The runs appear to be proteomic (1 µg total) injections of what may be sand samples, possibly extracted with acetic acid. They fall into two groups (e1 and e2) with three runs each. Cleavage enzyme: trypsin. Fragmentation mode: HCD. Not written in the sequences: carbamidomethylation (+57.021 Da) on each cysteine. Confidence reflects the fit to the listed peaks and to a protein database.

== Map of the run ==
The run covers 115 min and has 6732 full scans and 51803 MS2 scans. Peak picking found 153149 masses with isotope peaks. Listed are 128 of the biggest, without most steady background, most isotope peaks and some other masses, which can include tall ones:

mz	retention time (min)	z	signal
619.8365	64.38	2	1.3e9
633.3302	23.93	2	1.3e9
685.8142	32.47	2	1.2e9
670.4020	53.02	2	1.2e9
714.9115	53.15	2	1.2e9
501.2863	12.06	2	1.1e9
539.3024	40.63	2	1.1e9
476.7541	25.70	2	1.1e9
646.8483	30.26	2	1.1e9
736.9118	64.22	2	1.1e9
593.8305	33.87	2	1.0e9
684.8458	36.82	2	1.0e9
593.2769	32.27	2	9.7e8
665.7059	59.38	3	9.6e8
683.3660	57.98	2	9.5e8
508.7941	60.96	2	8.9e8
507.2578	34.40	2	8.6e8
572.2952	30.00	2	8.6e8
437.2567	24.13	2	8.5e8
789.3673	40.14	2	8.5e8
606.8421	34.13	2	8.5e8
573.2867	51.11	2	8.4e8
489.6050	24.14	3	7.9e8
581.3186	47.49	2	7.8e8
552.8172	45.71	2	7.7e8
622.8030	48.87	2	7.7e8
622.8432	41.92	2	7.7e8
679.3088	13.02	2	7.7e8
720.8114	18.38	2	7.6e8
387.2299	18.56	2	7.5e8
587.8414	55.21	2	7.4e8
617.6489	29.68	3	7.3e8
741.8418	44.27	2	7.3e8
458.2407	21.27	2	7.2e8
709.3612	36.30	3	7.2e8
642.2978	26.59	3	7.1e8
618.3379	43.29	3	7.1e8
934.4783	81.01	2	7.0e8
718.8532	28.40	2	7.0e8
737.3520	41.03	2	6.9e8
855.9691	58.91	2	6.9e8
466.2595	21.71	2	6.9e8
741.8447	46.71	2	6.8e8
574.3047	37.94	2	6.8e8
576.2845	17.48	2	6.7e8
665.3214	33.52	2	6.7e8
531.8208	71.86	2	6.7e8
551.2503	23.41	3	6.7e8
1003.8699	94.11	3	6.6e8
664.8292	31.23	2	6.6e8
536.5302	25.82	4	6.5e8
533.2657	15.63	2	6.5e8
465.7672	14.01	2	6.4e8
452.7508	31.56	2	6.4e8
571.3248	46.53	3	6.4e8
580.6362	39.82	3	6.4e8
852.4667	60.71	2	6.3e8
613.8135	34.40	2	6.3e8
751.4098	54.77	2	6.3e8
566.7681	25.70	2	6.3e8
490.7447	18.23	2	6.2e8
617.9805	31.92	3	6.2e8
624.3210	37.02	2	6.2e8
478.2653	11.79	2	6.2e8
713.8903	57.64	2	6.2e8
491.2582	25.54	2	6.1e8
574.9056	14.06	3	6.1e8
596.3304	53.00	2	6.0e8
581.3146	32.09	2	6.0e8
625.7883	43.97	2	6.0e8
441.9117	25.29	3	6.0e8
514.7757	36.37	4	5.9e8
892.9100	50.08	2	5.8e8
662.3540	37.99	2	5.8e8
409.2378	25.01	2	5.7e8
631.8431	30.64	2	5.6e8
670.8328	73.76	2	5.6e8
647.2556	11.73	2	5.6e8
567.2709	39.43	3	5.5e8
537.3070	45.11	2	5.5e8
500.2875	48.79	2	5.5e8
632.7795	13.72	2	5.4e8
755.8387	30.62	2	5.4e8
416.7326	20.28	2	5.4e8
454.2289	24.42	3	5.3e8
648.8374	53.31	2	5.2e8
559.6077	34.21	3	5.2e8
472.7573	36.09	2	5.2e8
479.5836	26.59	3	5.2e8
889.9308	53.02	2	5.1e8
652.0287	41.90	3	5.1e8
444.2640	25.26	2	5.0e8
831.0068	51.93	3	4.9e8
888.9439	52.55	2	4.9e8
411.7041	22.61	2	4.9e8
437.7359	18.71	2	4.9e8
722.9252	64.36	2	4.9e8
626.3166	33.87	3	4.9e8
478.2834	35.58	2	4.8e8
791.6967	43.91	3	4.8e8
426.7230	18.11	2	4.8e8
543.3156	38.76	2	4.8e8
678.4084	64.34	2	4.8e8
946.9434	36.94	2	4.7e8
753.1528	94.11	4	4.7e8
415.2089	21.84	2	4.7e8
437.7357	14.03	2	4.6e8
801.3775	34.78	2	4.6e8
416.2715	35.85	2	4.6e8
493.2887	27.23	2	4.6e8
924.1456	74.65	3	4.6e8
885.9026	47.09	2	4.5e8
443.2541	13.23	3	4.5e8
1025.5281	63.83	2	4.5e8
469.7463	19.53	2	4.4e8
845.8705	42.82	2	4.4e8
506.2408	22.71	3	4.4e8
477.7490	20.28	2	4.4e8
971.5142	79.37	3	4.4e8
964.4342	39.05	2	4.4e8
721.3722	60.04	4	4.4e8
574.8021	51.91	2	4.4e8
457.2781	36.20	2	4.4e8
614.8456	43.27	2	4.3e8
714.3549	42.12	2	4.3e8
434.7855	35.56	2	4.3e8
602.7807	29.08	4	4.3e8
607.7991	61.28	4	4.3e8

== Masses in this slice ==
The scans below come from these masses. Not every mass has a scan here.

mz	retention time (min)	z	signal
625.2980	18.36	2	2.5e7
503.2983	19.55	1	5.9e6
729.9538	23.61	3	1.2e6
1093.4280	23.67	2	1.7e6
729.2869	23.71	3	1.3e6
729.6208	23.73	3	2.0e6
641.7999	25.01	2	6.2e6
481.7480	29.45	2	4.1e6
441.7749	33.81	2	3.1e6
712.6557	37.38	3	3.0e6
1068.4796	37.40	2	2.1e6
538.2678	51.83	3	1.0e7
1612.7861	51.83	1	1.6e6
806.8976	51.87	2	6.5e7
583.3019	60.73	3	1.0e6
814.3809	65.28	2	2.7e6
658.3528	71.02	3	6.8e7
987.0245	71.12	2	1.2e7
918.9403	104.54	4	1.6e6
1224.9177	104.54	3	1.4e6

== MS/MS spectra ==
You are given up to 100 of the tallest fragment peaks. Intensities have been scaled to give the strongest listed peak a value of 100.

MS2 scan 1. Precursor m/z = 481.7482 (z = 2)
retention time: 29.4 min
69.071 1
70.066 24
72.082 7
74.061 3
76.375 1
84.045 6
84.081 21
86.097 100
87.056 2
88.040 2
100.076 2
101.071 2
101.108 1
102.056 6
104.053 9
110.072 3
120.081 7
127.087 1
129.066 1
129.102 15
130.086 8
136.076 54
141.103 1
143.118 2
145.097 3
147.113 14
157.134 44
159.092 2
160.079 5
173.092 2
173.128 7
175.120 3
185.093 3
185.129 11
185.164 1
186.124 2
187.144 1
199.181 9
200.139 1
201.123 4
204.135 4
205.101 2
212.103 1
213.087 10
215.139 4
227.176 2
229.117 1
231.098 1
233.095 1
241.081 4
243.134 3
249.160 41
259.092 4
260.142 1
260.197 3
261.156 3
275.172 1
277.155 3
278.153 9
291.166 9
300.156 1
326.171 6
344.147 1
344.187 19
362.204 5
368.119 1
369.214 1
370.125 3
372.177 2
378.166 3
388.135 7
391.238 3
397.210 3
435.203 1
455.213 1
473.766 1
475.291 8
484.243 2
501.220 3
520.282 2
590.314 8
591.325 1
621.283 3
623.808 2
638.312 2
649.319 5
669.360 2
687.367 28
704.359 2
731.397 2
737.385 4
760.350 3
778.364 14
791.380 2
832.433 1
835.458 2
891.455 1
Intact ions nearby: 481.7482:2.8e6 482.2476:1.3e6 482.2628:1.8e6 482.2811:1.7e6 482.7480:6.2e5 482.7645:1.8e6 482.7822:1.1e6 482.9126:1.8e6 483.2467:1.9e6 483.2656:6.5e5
Candidate sequences:
* ALEEEIMK, 99%
Interpreted peaks: 84.045 Imm-E-H2O, 84.081 Imm-K-NH3, 86.097 Imm-L/I, 101.108 Imm-K, 102.056 Imm-E, 104.053 Imm-M, 129.102 y1-H2O, 130.086 y1-NH3, 147.113 y1, 157.134 a2, 185.129 b2, 260.142 y2-H2O, 278.153 y2, 370.125 internal-EEE-H2O, 372.177 internal-LEE, 388.135 internal-EEE, 391.238 y3, 501.220 internal-LEEE, 520.282 y4, 649.319 y5, 760.350 y6-H2O, 778.364 y6, 891.455 y7

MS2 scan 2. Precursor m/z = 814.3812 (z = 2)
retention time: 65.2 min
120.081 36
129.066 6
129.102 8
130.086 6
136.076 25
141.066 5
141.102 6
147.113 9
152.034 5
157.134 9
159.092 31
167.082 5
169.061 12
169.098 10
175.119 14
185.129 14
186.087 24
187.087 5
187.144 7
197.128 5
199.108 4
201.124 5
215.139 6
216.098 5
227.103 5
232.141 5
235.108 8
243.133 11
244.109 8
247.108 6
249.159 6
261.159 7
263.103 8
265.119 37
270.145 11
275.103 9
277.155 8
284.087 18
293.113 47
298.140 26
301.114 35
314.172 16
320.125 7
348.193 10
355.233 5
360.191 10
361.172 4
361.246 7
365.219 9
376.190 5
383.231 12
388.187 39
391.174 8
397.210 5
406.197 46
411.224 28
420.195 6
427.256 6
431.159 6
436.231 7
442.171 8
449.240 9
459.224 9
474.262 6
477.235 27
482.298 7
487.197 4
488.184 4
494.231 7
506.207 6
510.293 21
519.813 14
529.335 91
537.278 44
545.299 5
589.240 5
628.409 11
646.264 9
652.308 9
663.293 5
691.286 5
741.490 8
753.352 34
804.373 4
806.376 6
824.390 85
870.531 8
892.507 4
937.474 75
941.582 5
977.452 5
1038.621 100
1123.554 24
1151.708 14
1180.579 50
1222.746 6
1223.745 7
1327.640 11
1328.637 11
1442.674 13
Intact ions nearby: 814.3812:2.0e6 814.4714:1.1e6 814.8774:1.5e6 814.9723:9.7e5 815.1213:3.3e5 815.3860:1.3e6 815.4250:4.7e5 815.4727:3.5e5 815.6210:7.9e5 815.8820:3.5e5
Candidate sequences:
* GQDFGWLATDTGFGR, 99%
Interpreted peaks: 120.081 Imm-F, 159.092 Imm-W, 169.061 b2-NH3, 175.119 y1, 186.087 b2, 232.141 y2, 284.087 b3-NH3, 301.114 b3, 320.125 internal-DFG, 391.174 internal-FGW, 431.159 b4-NH3, 436.231 y4, 487.197 b5-H2O, 506.207 internal-DFGW, 537.278 y5, 652.308 y6, 663.293 a6, 691.286 b6, 753.352 y7, 804.373 b7, 806.376 y8-H2O, 824.390 y8, 937.474 y9, 1123.554 y10, 1180.579 y11, 1327.640 y12, 1328.637 y12 iso1, 1442.674 y13
Further peaks fit a co-eluting peptide: EYLALPAEIVPATIK, 2+, precursor 814.47. Ions: 147.113 y1, 293.113 b2, 361.246 y3, 406.197 b3, 477.235 b4, 529.335 y5, 628.409 y6, 741.490 y7, 870.531 y8, 1038.621 y10, 1151.708 y11, 1222.746 y12

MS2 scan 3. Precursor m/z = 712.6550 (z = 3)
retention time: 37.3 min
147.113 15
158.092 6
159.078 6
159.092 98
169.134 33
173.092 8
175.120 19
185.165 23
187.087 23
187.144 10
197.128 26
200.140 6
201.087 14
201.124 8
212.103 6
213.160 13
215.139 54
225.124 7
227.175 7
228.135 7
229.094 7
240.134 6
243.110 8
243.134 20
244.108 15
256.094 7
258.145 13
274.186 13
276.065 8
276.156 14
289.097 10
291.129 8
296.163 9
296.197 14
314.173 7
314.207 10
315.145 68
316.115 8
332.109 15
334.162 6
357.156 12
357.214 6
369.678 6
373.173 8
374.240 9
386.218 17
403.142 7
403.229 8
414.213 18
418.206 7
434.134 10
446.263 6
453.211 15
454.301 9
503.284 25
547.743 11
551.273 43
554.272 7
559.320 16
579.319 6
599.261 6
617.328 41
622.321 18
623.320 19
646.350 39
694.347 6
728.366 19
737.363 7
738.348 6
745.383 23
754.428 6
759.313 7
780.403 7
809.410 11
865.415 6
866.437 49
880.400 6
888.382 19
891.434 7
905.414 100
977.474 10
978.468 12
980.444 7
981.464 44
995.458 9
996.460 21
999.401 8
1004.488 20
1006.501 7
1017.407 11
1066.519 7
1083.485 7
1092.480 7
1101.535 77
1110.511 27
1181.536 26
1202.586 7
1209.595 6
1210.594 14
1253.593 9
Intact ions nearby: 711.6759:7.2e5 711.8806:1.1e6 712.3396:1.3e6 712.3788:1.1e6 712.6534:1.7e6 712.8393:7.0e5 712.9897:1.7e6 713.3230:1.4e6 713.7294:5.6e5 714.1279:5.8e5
Candidate sequences:
* AGWVGTDCSTPVCQNGGIEK, 99%
Interpreted peaks: 147.113 y1, 159.092 Imm-W, 228.135 internal-GGI, 229.094 internal-NGG, 258.145 y2-H2O, 276.156 y2, 315.145 b3, 357.156 internal-PVC, 373.173 internal-VGTD, 386.218 a4, 403.142 internal-CQN, 414.213 b4, 434.134 internal-GTDC, 446.263 y4, 453.211 y8 2+, 503.284 y5, 551.273 y10 2+, 554.272 b6-H2O, 599.261 internal-PVCQN, 617.328 y6, 728.366 y7-NH3, 745.383 y7, 888.382 y8-NH3, 905.414 y8, 1004.488 y9, 1017.407 b10-H2O, 1101.535 y10, 1202.586 y11
Further peaks fit a co-eluting peptide: IVTIMQNPSQYK, 2+, precursor 711.38. Ions: 213.160 b2, 314.207 b3, 622.321 y5, 995.458 y8, 1209.595 y10

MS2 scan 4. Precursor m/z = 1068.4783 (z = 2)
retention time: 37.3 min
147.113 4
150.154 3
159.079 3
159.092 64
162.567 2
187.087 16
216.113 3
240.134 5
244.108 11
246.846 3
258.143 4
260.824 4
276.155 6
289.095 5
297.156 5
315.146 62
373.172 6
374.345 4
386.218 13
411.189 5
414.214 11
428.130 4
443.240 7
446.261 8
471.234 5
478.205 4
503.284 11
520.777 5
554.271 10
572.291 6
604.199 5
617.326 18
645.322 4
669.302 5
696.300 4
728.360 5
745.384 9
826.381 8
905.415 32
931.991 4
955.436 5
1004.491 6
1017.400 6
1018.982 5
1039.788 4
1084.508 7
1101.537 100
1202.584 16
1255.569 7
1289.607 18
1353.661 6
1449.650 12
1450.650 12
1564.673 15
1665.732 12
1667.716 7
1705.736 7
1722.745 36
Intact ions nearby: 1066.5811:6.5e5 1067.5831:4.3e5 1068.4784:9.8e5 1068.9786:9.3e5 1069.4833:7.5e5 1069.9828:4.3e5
Same neutral mass as scan 3, in a different charge state and at about the same time. Shared peaks include scan 3's y4, y5, y6, y7, y8, y9, y10 and y11.
Candidate sequences:
* AGWVGTDCSTPVCQNGGIEK, 99%
Interpreted peaks: 147.113 y1, 159.079 internal-GT, 159.092 Imm-W, 216.113 internal-GW-CO, 244.108 internal-GW, 258.143 y2-H2O, 276.155 y2, 289.095 internal-CQ, 315.146 b3, 373.172 internal-VGTD, 386.218 a4, 414.214 b4, 443.240 a5, 446.261 y4, 471.234 b5, 503.284 y5, 554.271 b6-H2O, 617.326 y6, 669.302 b7-H2O, 728.360 y7-NH3, 745.384 y7, 905.415 y8, 1004.491 y9, 1084.508 y10-NH3, 1101.537 y10, 1202.584 y11, 1289.607 y12, 1449.650 y13, 1450.650 y13 iso1, 1564.673 y14, 1665.732 y15, 1722.745 y16

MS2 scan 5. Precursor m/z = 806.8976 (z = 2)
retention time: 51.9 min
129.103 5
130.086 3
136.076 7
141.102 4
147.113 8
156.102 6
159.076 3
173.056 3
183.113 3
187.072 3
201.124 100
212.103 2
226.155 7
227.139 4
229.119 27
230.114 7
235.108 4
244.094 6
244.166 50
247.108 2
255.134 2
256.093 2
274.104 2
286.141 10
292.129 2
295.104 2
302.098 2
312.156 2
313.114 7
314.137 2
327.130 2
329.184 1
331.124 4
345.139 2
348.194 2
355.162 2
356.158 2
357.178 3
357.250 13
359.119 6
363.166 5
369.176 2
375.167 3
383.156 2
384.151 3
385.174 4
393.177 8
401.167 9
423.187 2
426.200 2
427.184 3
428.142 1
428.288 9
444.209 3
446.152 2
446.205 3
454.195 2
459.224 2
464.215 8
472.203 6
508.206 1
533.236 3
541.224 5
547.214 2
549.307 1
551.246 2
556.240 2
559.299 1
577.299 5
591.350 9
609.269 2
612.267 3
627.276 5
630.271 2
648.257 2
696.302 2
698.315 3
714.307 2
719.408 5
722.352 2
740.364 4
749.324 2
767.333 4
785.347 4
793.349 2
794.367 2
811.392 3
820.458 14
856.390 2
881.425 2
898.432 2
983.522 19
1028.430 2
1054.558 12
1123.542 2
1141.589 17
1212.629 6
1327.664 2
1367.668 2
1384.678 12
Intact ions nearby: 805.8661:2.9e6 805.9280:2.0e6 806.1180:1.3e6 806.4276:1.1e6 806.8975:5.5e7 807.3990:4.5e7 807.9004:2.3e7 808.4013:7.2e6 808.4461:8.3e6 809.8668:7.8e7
Candidate sequences:
* DIGDASAYTQYALPK, 99%
Interpreted peaks: 129.103 y1-H2O, 130.086 y1-NH3, 136.076 Imm-Y, 147.113 y1, 159.076 internal-AS, 173.056 internal-GD, 187.072 internal-DA, 201.124 a2, 212.103 internal-TQ-H2O, 226.155 y2-H2O, 227.139 y2-NH3, 229.119 b2, 230.114 internal-TQ, 235.108 internal-AY, 244.094 internal-GDA, 244.166 y2, 256.093 internal-DAS-H2O, 274.104 internal-DAS, 286.141 b3, 292.129 internal-QY, 331.124 internal-GDAS, 345.139 internal-DASA, 348.194 internal-YAL, 357.178 internal-IGDA, 357.250 y3, 363.166 internal-QYA, 375.167 internal-YTQ-H2O, 383.156 b4-H2O, 393.177 internal-YTQ, 401.167 b4, 423.187 internal-SAYT, 428.288 y4, 444.209 a5, 454.195 b5-H2O, 464.215 internal-AYTQ, 472.203 b5, 541.224 b6-H2O, 556.240 internal-YTQY, 591.350 y5, 612.267 b7-H2O, 630.271 b7, 719.408 y6, 820.458 y7, 983.522 y8, 1054.558 y9, 1141.589 y10, 1212.629 y11, 1327.664 y12, 1384.678 y13

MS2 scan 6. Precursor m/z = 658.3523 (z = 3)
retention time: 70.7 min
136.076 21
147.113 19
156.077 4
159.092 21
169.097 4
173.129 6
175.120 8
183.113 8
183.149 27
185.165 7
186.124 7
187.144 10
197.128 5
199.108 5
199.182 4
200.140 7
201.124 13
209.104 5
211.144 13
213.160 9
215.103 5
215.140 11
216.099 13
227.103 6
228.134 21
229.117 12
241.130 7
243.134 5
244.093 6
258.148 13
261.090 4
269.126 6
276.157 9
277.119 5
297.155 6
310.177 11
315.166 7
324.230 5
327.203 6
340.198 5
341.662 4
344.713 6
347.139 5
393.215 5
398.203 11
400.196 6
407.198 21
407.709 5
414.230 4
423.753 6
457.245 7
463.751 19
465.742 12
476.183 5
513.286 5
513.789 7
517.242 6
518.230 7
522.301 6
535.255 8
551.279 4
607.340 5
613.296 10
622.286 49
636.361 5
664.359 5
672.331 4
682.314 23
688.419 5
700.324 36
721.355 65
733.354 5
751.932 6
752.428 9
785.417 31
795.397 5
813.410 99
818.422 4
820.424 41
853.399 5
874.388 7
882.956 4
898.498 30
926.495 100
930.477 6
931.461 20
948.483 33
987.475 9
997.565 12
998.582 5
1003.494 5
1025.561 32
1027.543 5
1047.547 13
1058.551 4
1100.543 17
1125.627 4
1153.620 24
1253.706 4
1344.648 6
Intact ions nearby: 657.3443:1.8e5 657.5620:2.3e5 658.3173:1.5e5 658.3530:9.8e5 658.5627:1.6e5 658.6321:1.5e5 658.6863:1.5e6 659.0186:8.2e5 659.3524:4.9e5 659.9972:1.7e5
Candidate sequences:
* TRPEESLLVQVVSQMEK, 99%
Interpreted peaks: 147.113 y1, 173.129 internal-SL-CO, 183.113 internal-SL-H2O, 185.165 internal-LV-CO, 199.108 internal-PE-CO, 200.140 internal-VQ-CO, 201.124 internal-SL, 213.160 internal-LV, 216.099 internal-SQ, 227.103 internal-PE, 228.134 internal-VQ, 241.130 b2-NH3, 258.148 y2-H2O, 261.090 internal-ME, 276.157 y2, 297.155 internal-VSQ-H2O, 315.166 internal-VSQ, 327.203 internal-VQV, 341.662 b6-H2O 2+, 347.139 internal-SQM, 398.203 b7-H2O 2+, 407.198 y3, 463.751 b8 2+, 465.742 y8-H2O 2+, 476.183 internal-SQME, 513.286 b9 2+, 517.242 y4-H2O, 518.230 y4-NH3, 535.255 y4, 613.296 b5, 622.286 y5, 672.331 a6, 682.314 b6-H2O, 700.324 b6, 721.355 y6, 785.417 a7, 795.397 b7-H2O, 813.410 b7, 820.424 y7, 898.498 a8, 926.495 b8, 930.477 y8-H2O, 931.461 y8-NH3, 948.483 y8, 997.565 a9, 1025.561 b9, 1047.547 y9, 1125.627 a10, 1153.620 b10

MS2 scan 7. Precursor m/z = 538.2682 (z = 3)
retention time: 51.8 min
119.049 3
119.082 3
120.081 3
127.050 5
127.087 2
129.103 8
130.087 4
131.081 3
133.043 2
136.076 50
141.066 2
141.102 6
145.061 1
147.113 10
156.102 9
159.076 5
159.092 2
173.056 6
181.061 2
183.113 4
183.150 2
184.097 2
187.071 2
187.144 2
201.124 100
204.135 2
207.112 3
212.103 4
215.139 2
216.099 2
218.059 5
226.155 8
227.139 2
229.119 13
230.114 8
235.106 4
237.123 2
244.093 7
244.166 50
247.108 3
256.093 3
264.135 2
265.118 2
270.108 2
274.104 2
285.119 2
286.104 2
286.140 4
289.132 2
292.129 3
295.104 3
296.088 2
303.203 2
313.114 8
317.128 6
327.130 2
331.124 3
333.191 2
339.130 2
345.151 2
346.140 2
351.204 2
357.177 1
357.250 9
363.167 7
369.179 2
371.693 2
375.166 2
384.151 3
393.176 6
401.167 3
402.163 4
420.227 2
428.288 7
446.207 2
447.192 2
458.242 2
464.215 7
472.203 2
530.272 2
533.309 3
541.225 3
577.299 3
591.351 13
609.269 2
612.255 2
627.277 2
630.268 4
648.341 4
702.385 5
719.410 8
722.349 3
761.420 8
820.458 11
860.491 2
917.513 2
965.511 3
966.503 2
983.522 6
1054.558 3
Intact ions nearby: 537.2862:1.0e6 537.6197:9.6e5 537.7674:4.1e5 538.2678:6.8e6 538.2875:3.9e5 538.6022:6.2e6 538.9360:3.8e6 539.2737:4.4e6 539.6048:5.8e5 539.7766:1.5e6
Same neutral mass as scan 5, at another charge and at about the same time. Shared peaks include that scan's y2, y3, y4, y5, y6, y7, y8 and y9.
Candidate sequences:
* DIGDASAYTQYALPK, 99%
Interpreted peaks: 129.103 y1-H2O, 130.087 y1-NH3, 131.081 internal-AS-CO, 136.076 Imm-Y, 141.066 internal-AS-H2O, 145.061 internal-GD-CO, 147.113 y1, 159.076 internal-AS, 173.056 internal-GD, 187.071 internal-DA, 201.124 a2, 207.112 internal-AY-CO, 212.103 internal-TQ-H2O, 226.155 y2-H2O, 227.139 y2-NH3, 229.119 b2, 230.114 internal-TQ, 235.106 internal-AY, 237.123 internal-YT-CO, 244.093 internal-GDA, 244.166 y2, 247.108 internal-YT-H2O, 256.093 internal-DAS-H2O, 264.135 internal-QY-CO, 265.118 internal-YT, 274.104 internal-DAS, 286.140 b3, 292.129 internal-QY, 331.124 internal-GDAS, 357.177 internal-IGDA, 357.250 y3, 363.167 internal-QYA, 375.166 internal-YTQ-H2O, 393.176 internal-YTQ, 401.167 b4, 428.288 y4, 464.215 internal-AYTQ, 472.203 b5, 541.225 b6-H2O, 591.351 y5, 630.268 b7, 702.385 y6-NH3, 719.410 y6, 820.458 y7, 965.511 y8-H2O, 966.503 y8-NH3, 983.522 y8, 1054.558 y9

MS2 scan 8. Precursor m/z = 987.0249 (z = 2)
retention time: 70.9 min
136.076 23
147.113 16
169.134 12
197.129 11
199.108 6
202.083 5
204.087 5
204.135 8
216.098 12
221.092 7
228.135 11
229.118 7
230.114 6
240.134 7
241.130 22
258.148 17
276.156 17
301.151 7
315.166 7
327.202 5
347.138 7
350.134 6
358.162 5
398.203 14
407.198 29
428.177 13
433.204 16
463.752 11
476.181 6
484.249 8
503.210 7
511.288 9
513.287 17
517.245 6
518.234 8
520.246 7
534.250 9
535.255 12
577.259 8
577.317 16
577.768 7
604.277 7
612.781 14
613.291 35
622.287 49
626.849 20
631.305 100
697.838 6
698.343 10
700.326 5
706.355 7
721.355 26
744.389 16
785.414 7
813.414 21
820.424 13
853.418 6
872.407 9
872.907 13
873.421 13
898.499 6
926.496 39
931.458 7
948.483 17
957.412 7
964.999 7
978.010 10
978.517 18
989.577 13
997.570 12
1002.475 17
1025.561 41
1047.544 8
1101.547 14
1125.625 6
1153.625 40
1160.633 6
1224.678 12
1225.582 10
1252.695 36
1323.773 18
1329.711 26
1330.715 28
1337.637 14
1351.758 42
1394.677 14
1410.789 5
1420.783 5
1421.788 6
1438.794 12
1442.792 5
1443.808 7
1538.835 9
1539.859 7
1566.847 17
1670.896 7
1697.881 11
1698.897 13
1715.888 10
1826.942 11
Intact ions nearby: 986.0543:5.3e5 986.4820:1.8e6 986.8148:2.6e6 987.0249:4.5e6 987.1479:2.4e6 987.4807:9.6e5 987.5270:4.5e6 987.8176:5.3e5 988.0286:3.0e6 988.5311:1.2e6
The same neutral mass as scan 6, in a different charge state and at about the same time. The peaks in common include that scan's y2, y3, y4, y5, y6, y7, y8 and y9.
Candidate sequences:
* TRPEESLLVQVVSQMEK, 99%
Interpreted peaks: 147.113 y1, 216.098 internal-SQ, 228.135 internal-VQ, 241.130 b2-NH3, 258.148 y2-H2O, 276.156 y2, 315.166 internal-VSQ, 327.202 internal-VQV, 347.138 internal-SQM, 407.198 y3, 463.752 b8 2+, 476.181 internal-SQME, 484.249 b4, 513.287 b9 2+, 517.245 y4-H2O, 518.234 y4-NH3, 535.255 y4, 577.317 b10 2+, 604.277 y5-H2O, 613.291 b5, 622.287 y5, 626.849 b11 2+, 700.326 b6, 721.355 y6, 785.414 a7, 813.414 b7, 820.424 y7, 898.499 a8, 926.496 b8, 931.458 y8-NH3, 948.483 y8, 978.010 precursor-H2O 2+, 978.517 precursor-NH3 2+, 997.570 a9, 1025.561 b9, 1047.544 y9, 1125.625 a10, 1153.625 b10, 1160.633 y10, 1252.695 b11, 1351.758 b12, 1410.789 a13, 1420.783 b13-H2O, 1421.788 b13-H2O iso1, 1438.794 b13, 1566.847 b14, 1697.881 b15, 1698.897 b15 iso1, 1715.888 y15, 1826.942 b16

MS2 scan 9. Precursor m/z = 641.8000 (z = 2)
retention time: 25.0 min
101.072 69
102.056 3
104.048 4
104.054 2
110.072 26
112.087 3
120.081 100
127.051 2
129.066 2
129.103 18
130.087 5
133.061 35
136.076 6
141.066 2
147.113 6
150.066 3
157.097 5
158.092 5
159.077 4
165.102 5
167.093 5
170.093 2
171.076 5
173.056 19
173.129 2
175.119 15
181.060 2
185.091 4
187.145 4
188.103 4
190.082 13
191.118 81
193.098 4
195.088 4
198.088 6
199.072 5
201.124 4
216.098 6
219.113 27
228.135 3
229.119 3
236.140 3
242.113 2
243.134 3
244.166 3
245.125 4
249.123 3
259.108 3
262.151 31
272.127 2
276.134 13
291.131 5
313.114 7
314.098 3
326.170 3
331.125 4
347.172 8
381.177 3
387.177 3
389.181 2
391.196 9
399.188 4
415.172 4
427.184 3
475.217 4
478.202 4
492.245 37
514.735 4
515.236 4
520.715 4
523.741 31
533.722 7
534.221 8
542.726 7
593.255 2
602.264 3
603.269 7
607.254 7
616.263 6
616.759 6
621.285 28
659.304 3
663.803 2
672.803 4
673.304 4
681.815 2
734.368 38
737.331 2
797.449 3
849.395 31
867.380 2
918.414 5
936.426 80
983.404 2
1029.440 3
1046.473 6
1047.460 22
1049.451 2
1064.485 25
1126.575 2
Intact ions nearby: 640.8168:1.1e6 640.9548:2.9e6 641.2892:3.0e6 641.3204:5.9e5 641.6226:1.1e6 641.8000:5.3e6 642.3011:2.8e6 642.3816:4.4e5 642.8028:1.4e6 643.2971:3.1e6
Candidate sequences:
* AFQSDLETESR, 99%
Interpreted peaks: 101.072 Imm-Q, 102.056 Imm-E, 112.087 Imm-R-NH3, 120.081 Imm-F, 158.092 y1-NH3, 175.119 y1, 188.103 internal-QS-CO, 191.118 a2, 198.088 internal-QS-H2O, 201.124 internal-DL-CO, 216.098 internal-QS, 219.113 b2, 229.119 internal-DL, 243.134 internal-LE, 245.125 y2-NH3, 262.151 y2, 276.134 internal-FQ, 313.114 internal-QSD-H2O, 331.125 internal-QSD, 347.172 b3, 391.196 y3, 475.217 y4-NH3, 492.245 y4, 523.741 y9-H2O 2+, 603.269 y5-H2O, 621.285 y5, 734.368 y6, 849.395 y7, 918.414 y8-H2O, 936.426 y8, 1046.473 y9-H2O, 1047.460 y9-NH3, 1064.485 y9

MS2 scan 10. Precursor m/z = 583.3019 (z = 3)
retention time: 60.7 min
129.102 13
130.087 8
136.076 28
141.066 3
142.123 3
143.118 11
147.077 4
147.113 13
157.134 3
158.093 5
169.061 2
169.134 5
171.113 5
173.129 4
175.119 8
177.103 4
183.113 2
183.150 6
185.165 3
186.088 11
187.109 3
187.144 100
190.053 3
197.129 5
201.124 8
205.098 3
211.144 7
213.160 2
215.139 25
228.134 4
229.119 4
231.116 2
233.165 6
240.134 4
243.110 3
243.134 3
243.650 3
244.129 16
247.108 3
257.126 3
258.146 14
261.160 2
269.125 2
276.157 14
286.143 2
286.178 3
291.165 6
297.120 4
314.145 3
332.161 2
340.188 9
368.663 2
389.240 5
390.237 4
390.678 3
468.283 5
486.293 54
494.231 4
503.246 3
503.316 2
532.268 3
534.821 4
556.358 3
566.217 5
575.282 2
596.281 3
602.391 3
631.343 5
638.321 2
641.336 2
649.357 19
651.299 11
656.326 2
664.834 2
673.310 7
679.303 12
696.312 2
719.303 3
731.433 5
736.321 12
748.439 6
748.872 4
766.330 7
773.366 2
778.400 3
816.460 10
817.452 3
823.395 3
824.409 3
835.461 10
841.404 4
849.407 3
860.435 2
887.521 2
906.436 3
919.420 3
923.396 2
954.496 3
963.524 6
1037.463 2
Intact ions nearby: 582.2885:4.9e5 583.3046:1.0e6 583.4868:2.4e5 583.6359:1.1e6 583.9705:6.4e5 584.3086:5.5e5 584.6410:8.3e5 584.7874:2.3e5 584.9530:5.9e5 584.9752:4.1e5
Candidate sequences: no confident match

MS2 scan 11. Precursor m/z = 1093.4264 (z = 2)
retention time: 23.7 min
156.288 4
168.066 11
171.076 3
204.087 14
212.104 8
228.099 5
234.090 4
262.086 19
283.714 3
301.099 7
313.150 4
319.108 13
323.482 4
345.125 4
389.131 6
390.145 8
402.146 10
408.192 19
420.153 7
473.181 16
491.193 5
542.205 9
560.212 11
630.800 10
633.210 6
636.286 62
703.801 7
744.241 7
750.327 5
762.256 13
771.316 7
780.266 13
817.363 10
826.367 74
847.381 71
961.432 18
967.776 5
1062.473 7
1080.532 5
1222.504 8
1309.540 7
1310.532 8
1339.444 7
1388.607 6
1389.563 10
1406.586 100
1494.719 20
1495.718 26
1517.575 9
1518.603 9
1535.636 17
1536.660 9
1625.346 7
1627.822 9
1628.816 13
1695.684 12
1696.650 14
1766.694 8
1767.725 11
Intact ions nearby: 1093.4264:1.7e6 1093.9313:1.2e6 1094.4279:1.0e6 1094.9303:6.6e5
Candidate sequences:
* TCGTACEPSCTNPNPMCTK, 99%
Interpreted peaks: 212.104 internal-NP, 234.090 a2, 262.086 b2, 301.099 b3-H2O, 313.150 internal-TNP, 319.108 b3, 345.125 internal-PSC, 389.131 internal-PMC, 390.145 internal-CGTA, 402.146 b4-H2O, 408.192 y3, 420.153 b4, 473.181 b5-H2O, 491.193 b5, 560.212 internal-PSCTN, 633.210 b6-H2O, 636.286 y5, 703.801 y12 2+, 750.327 y6, 762.256 b7-H2O, 780.266 b7, 847.381 y7, 961.432 y8, 1062.473 y9, 1222.504 y10, 1309.540 y11, 1310.532 y11 iso1, 1389.563 y12-NH3, 1406.586 y12, 1518.603 y13-NH3, 1535.636 y13, 1766.694 y15

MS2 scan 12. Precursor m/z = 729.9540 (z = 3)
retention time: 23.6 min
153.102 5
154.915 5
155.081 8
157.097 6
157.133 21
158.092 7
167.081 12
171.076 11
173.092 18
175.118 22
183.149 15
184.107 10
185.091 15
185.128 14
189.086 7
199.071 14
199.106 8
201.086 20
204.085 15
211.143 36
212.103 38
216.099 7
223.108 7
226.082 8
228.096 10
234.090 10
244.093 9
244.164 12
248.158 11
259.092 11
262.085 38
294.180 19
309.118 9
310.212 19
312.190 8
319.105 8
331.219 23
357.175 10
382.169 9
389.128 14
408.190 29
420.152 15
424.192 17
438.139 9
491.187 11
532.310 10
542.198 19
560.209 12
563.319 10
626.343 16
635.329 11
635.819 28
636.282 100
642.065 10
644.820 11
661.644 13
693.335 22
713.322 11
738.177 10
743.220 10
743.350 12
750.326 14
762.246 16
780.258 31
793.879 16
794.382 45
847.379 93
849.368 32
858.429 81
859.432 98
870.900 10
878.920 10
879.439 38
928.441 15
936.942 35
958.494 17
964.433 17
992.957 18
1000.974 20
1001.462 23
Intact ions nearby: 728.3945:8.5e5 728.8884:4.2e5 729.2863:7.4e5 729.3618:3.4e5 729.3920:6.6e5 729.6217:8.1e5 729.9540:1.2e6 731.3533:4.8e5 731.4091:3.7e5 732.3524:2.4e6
Candidate sequences:
* TCGTACEPSCTNPNPMCTK with an M+2 precursor, 80%
* TCGTACEPSCTN[+0.9840]PNPMCTK with an M+1 precursor, 15%
Interpreted peaks (top candidate): 234.090 a2, 248.158 y2, 262.085 b2, 319.105 b3, 389.128 internal-PMC, 408.190 y3, 420.152 b4, 424.192 y7 2+, 491.187 b5, 560.209 internal-PSCTN, 636.282 y5, 750.326 y6, 762.246 b7-H2O, 780.258 b7, 847.379 y7

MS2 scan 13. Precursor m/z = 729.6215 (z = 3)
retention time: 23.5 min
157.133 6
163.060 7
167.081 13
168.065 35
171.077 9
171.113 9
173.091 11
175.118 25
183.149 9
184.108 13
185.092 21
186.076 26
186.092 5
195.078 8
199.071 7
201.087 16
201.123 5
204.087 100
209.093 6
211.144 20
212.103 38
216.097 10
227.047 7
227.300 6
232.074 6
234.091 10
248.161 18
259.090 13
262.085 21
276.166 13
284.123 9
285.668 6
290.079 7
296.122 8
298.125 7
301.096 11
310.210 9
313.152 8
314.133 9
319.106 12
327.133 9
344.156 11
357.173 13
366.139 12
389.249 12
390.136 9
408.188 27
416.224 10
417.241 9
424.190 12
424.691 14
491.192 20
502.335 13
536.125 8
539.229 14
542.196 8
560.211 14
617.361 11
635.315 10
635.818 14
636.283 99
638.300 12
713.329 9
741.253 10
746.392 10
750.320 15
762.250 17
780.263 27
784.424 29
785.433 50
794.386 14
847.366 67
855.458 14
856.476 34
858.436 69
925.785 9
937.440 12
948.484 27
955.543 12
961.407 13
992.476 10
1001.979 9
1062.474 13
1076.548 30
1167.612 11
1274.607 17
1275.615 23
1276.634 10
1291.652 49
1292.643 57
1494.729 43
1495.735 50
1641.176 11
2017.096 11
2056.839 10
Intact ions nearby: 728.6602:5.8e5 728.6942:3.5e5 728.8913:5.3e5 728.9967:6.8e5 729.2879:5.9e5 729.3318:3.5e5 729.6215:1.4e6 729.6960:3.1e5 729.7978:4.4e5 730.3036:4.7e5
Candidate sequences:
* TCGTACEPSCTNPNPMCTK with an M+1 precursor, 99%
Interpreted peaks: 234.091 a2, 248.161 y2, 262.085 b2, 296.122 internal-EPS-H2O, 301.096 b3-H2O, 314.133 internal-EPS, 319.106 b3, 408.188 y3, 424.190 y7 2+, 424.691 y7 2+ iso1, 491.192 b5, 539.229 y4, 560.211 internal-PSCTN, 636.283 y5, 750.320 y6, 762.250 b7-H2O, 780.263 b7, 847.366 y7, 961.407 y8, 1062.474 y9

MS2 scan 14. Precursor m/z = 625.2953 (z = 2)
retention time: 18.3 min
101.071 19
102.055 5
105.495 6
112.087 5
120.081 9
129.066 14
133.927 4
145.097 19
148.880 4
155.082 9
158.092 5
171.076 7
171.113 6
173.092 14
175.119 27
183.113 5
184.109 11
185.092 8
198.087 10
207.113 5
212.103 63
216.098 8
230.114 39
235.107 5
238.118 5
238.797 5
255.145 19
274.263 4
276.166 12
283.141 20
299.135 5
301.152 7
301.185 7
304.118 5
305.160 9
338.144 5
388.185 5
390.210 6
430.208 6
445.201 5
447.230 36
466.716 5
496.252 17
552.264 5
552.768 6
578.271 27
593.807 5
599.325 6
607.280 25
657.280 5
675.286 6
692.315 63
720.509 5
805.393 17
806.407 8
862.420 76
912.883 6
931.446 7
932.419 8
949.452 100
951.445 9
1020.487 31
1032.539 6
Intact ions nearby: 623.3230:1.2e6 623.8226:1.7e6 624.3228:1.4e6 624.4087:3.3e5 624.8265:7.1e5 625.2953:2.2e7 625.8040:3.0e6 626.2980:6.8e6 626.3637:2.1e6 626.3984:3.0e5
Candidate sequences:
* QTASALDCDLR, 90%
Interpreted peaks: 101.071 a1, 112.087 Imm-R-NH3, 145.097 internal-TA-CO, 155.082 internal-TA-H2O, 158.092 y1-NH3, 173.092 internal-TA, 175.119 y1, 212.103 b2-H2O, 230.114 b2, 283.141 b3-H2O, 301.152 b3, 388.185 b4, 466.716 y8-NH3 2+, 552.264 y10-H2O 2+, 552.768 y10-NH3 2+, 862.420 y7, 931.446 y8-H2O, 932.419 y8-NH3, 949.452 y8, 1020.487 y9

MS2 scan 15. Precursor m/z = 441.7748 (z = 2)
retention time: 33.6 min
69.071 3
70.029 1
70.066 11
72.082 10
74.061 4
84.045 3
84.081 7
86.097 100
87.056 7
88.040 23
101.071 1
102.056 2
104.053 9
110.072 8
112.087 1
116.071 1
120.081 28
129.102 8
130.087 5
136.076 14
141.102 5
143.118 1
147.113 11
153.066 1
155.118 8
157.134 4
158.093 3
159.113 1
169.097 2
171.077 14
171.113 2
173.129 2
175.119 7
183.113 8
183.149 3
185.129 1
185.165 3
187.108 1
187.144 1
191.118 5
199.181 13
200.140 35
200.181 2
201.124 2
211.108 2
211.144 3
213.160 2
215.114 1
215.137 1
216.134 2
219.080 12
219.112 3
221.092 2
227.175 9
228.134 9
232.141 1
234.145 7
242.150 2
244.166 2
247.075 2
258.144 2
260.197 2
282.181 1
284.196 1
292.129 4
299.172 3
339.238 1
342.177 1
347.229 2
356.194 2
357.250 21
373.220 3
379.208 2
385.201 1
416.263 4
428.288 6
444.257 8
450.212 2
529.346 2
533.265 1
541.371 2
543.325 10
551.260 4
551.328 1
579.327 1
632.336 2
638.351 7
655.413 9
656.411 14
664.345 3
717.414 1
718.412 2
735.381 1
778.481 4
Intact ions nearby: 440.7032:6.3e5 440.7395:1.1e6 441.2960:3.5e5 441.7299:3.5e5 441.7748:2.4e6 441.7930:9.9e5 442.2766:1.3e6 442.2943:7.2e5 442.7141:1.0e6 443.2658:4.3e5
Candidate sequences:
* NINLAPLK, 99%
Interpreted peaks: 70.066 Imm-P, 84.081 Imm-K-NH3, 86.097 Imm-L/I, 87.056 a1, 129.102 y1-H2O, 130.087 y1-NH3, 147.113 y1, 200.140 a2, 211.108 b2-NH3, 228.134 b2, 260.197 y2, 282.181 internal-LAP, 299.172 internal-NLA, 339.238 y3-H2O, 342.177 b3, 357.250 y3, 428.288 y4, 541.371 y5, 655.413 y6

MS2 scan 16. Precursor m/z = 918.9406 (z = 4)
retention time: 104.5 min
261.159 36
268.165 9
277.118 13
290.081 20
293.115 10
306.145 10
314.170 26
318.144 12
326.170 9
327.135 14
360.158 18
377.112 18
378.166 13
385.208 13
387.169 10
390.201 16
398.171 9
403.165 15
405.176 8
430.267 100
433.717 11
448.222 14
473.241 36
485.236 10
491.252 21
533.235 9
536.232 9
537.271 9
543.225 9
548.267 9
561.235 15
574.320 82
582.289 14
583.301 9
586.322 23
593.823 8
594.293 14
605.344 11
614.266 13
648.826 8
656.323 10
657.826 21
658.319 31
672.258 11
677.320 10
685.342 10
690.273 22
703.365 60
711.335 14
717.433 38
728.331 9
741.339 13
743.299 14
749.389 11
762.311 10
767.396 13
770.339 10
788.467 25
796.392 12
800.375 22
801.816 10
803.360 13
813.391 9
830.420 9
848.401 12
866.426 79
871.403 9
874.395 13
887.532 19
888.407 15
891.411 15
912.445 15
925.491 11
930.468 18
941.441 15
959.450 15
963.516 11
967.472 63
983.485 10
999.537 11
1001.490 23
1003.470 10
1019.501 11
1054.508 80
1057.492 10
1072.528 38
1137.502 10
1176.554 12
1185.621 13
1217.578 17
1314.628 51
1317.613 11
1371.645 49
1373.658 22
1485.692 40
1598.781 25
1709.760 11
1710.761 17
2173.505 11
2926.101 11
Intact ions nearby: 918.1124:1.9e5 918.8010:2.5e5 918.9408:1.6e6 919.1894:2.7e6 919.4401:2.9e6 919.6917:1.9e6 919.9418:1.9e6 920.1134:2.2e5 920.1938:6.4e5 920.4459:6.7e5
Candidate sequences:
* IFETIYYAALEASCELAELNGPYSTYEGSPVSK, 99%
Interpreted peaks: 261.159 b2, 277.118 internal-FE, 290.081 internal-CE, 293.115 internal-YE, 306.145 internal-YAA, 314.170 internal-ALE, 318.144 internal-GPY, 327.135 internal-YY, 360.158 internal-FET-H2O, 377.112 internal-SCE, 378.166 internal-FET, 385.208 internal-AALE, 390.201 b3, 398.171 internal-YYA, 403.165 internal-CEL, 405.176 internal-GPYS, 430.267 y4, 433.717 y8 2+, 473.241 b4-H2O, 491.252 b4, 574.320 y6, 586.322 b5-H2O, 657.826 y12 2+, 677.320 y13-H2O 2+, 685.342 y7-H2O, 703.365 y7, 749.389 b6-H2O, 767.396 b6, 866.426 y8, 891.411 y17-NH3 2+, 912.445 b7-H2O, 930.468 b7, 967.472 y9, 983.485 b8-H2O, 1001.490 b8, 1054.508 y10, 1072.528 b9, 1185.621 b10, 1217.578 y11, 1314.628 y12, 1371.645 y13, 1485.692 y14, 1598.781 y15, 1710.761 y16-NH3

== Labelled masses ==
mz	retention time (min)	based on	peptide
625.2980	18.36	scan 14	QTASALDCDLR
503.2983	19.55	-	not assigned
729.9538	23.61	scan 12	TCGTACEPSCTNPNPMCTK with an M+2 precursor (uncertain)
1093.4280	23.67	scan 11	TCGTACEPSCTNPNPMCTK
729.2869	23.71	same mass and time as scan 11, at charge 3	TCGTACEPSCTNPNPMCTK
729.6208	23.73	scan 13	TCGTACEPSCTNPNPMCTK with an M+1 precursor
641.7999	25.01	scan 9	AFQSDLETESR
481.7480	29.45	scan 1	ALEEEIMK
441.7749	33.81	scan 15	NINLAPLK
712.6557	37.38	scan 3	AGWVGTDCSTPVCQNGGIEK
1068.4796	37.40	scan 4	AGWVGTDCSTPVCQNGGIEK
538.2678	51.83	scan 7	DIGDASAYTQYALPK
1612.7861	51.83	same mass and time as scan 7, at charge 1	DIGDASAYTQYALPK
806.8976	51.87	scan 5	DIGDASAYTQYALPK
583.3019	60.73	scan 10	not assigned
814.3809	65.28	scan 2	GQDFGWLATDTGFGR
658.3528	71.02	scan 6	TRPEESLLVQVVSQMEK
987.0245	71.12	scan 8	TRPEESLLVQVVSQMEK
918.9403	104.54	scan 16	IFETIYYAALEASCELAELNGPYSTYEGSPVSK
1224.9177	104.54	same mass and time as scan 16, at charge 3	IFETIYYAALEASCELAELNGPYSTYEGSPVSK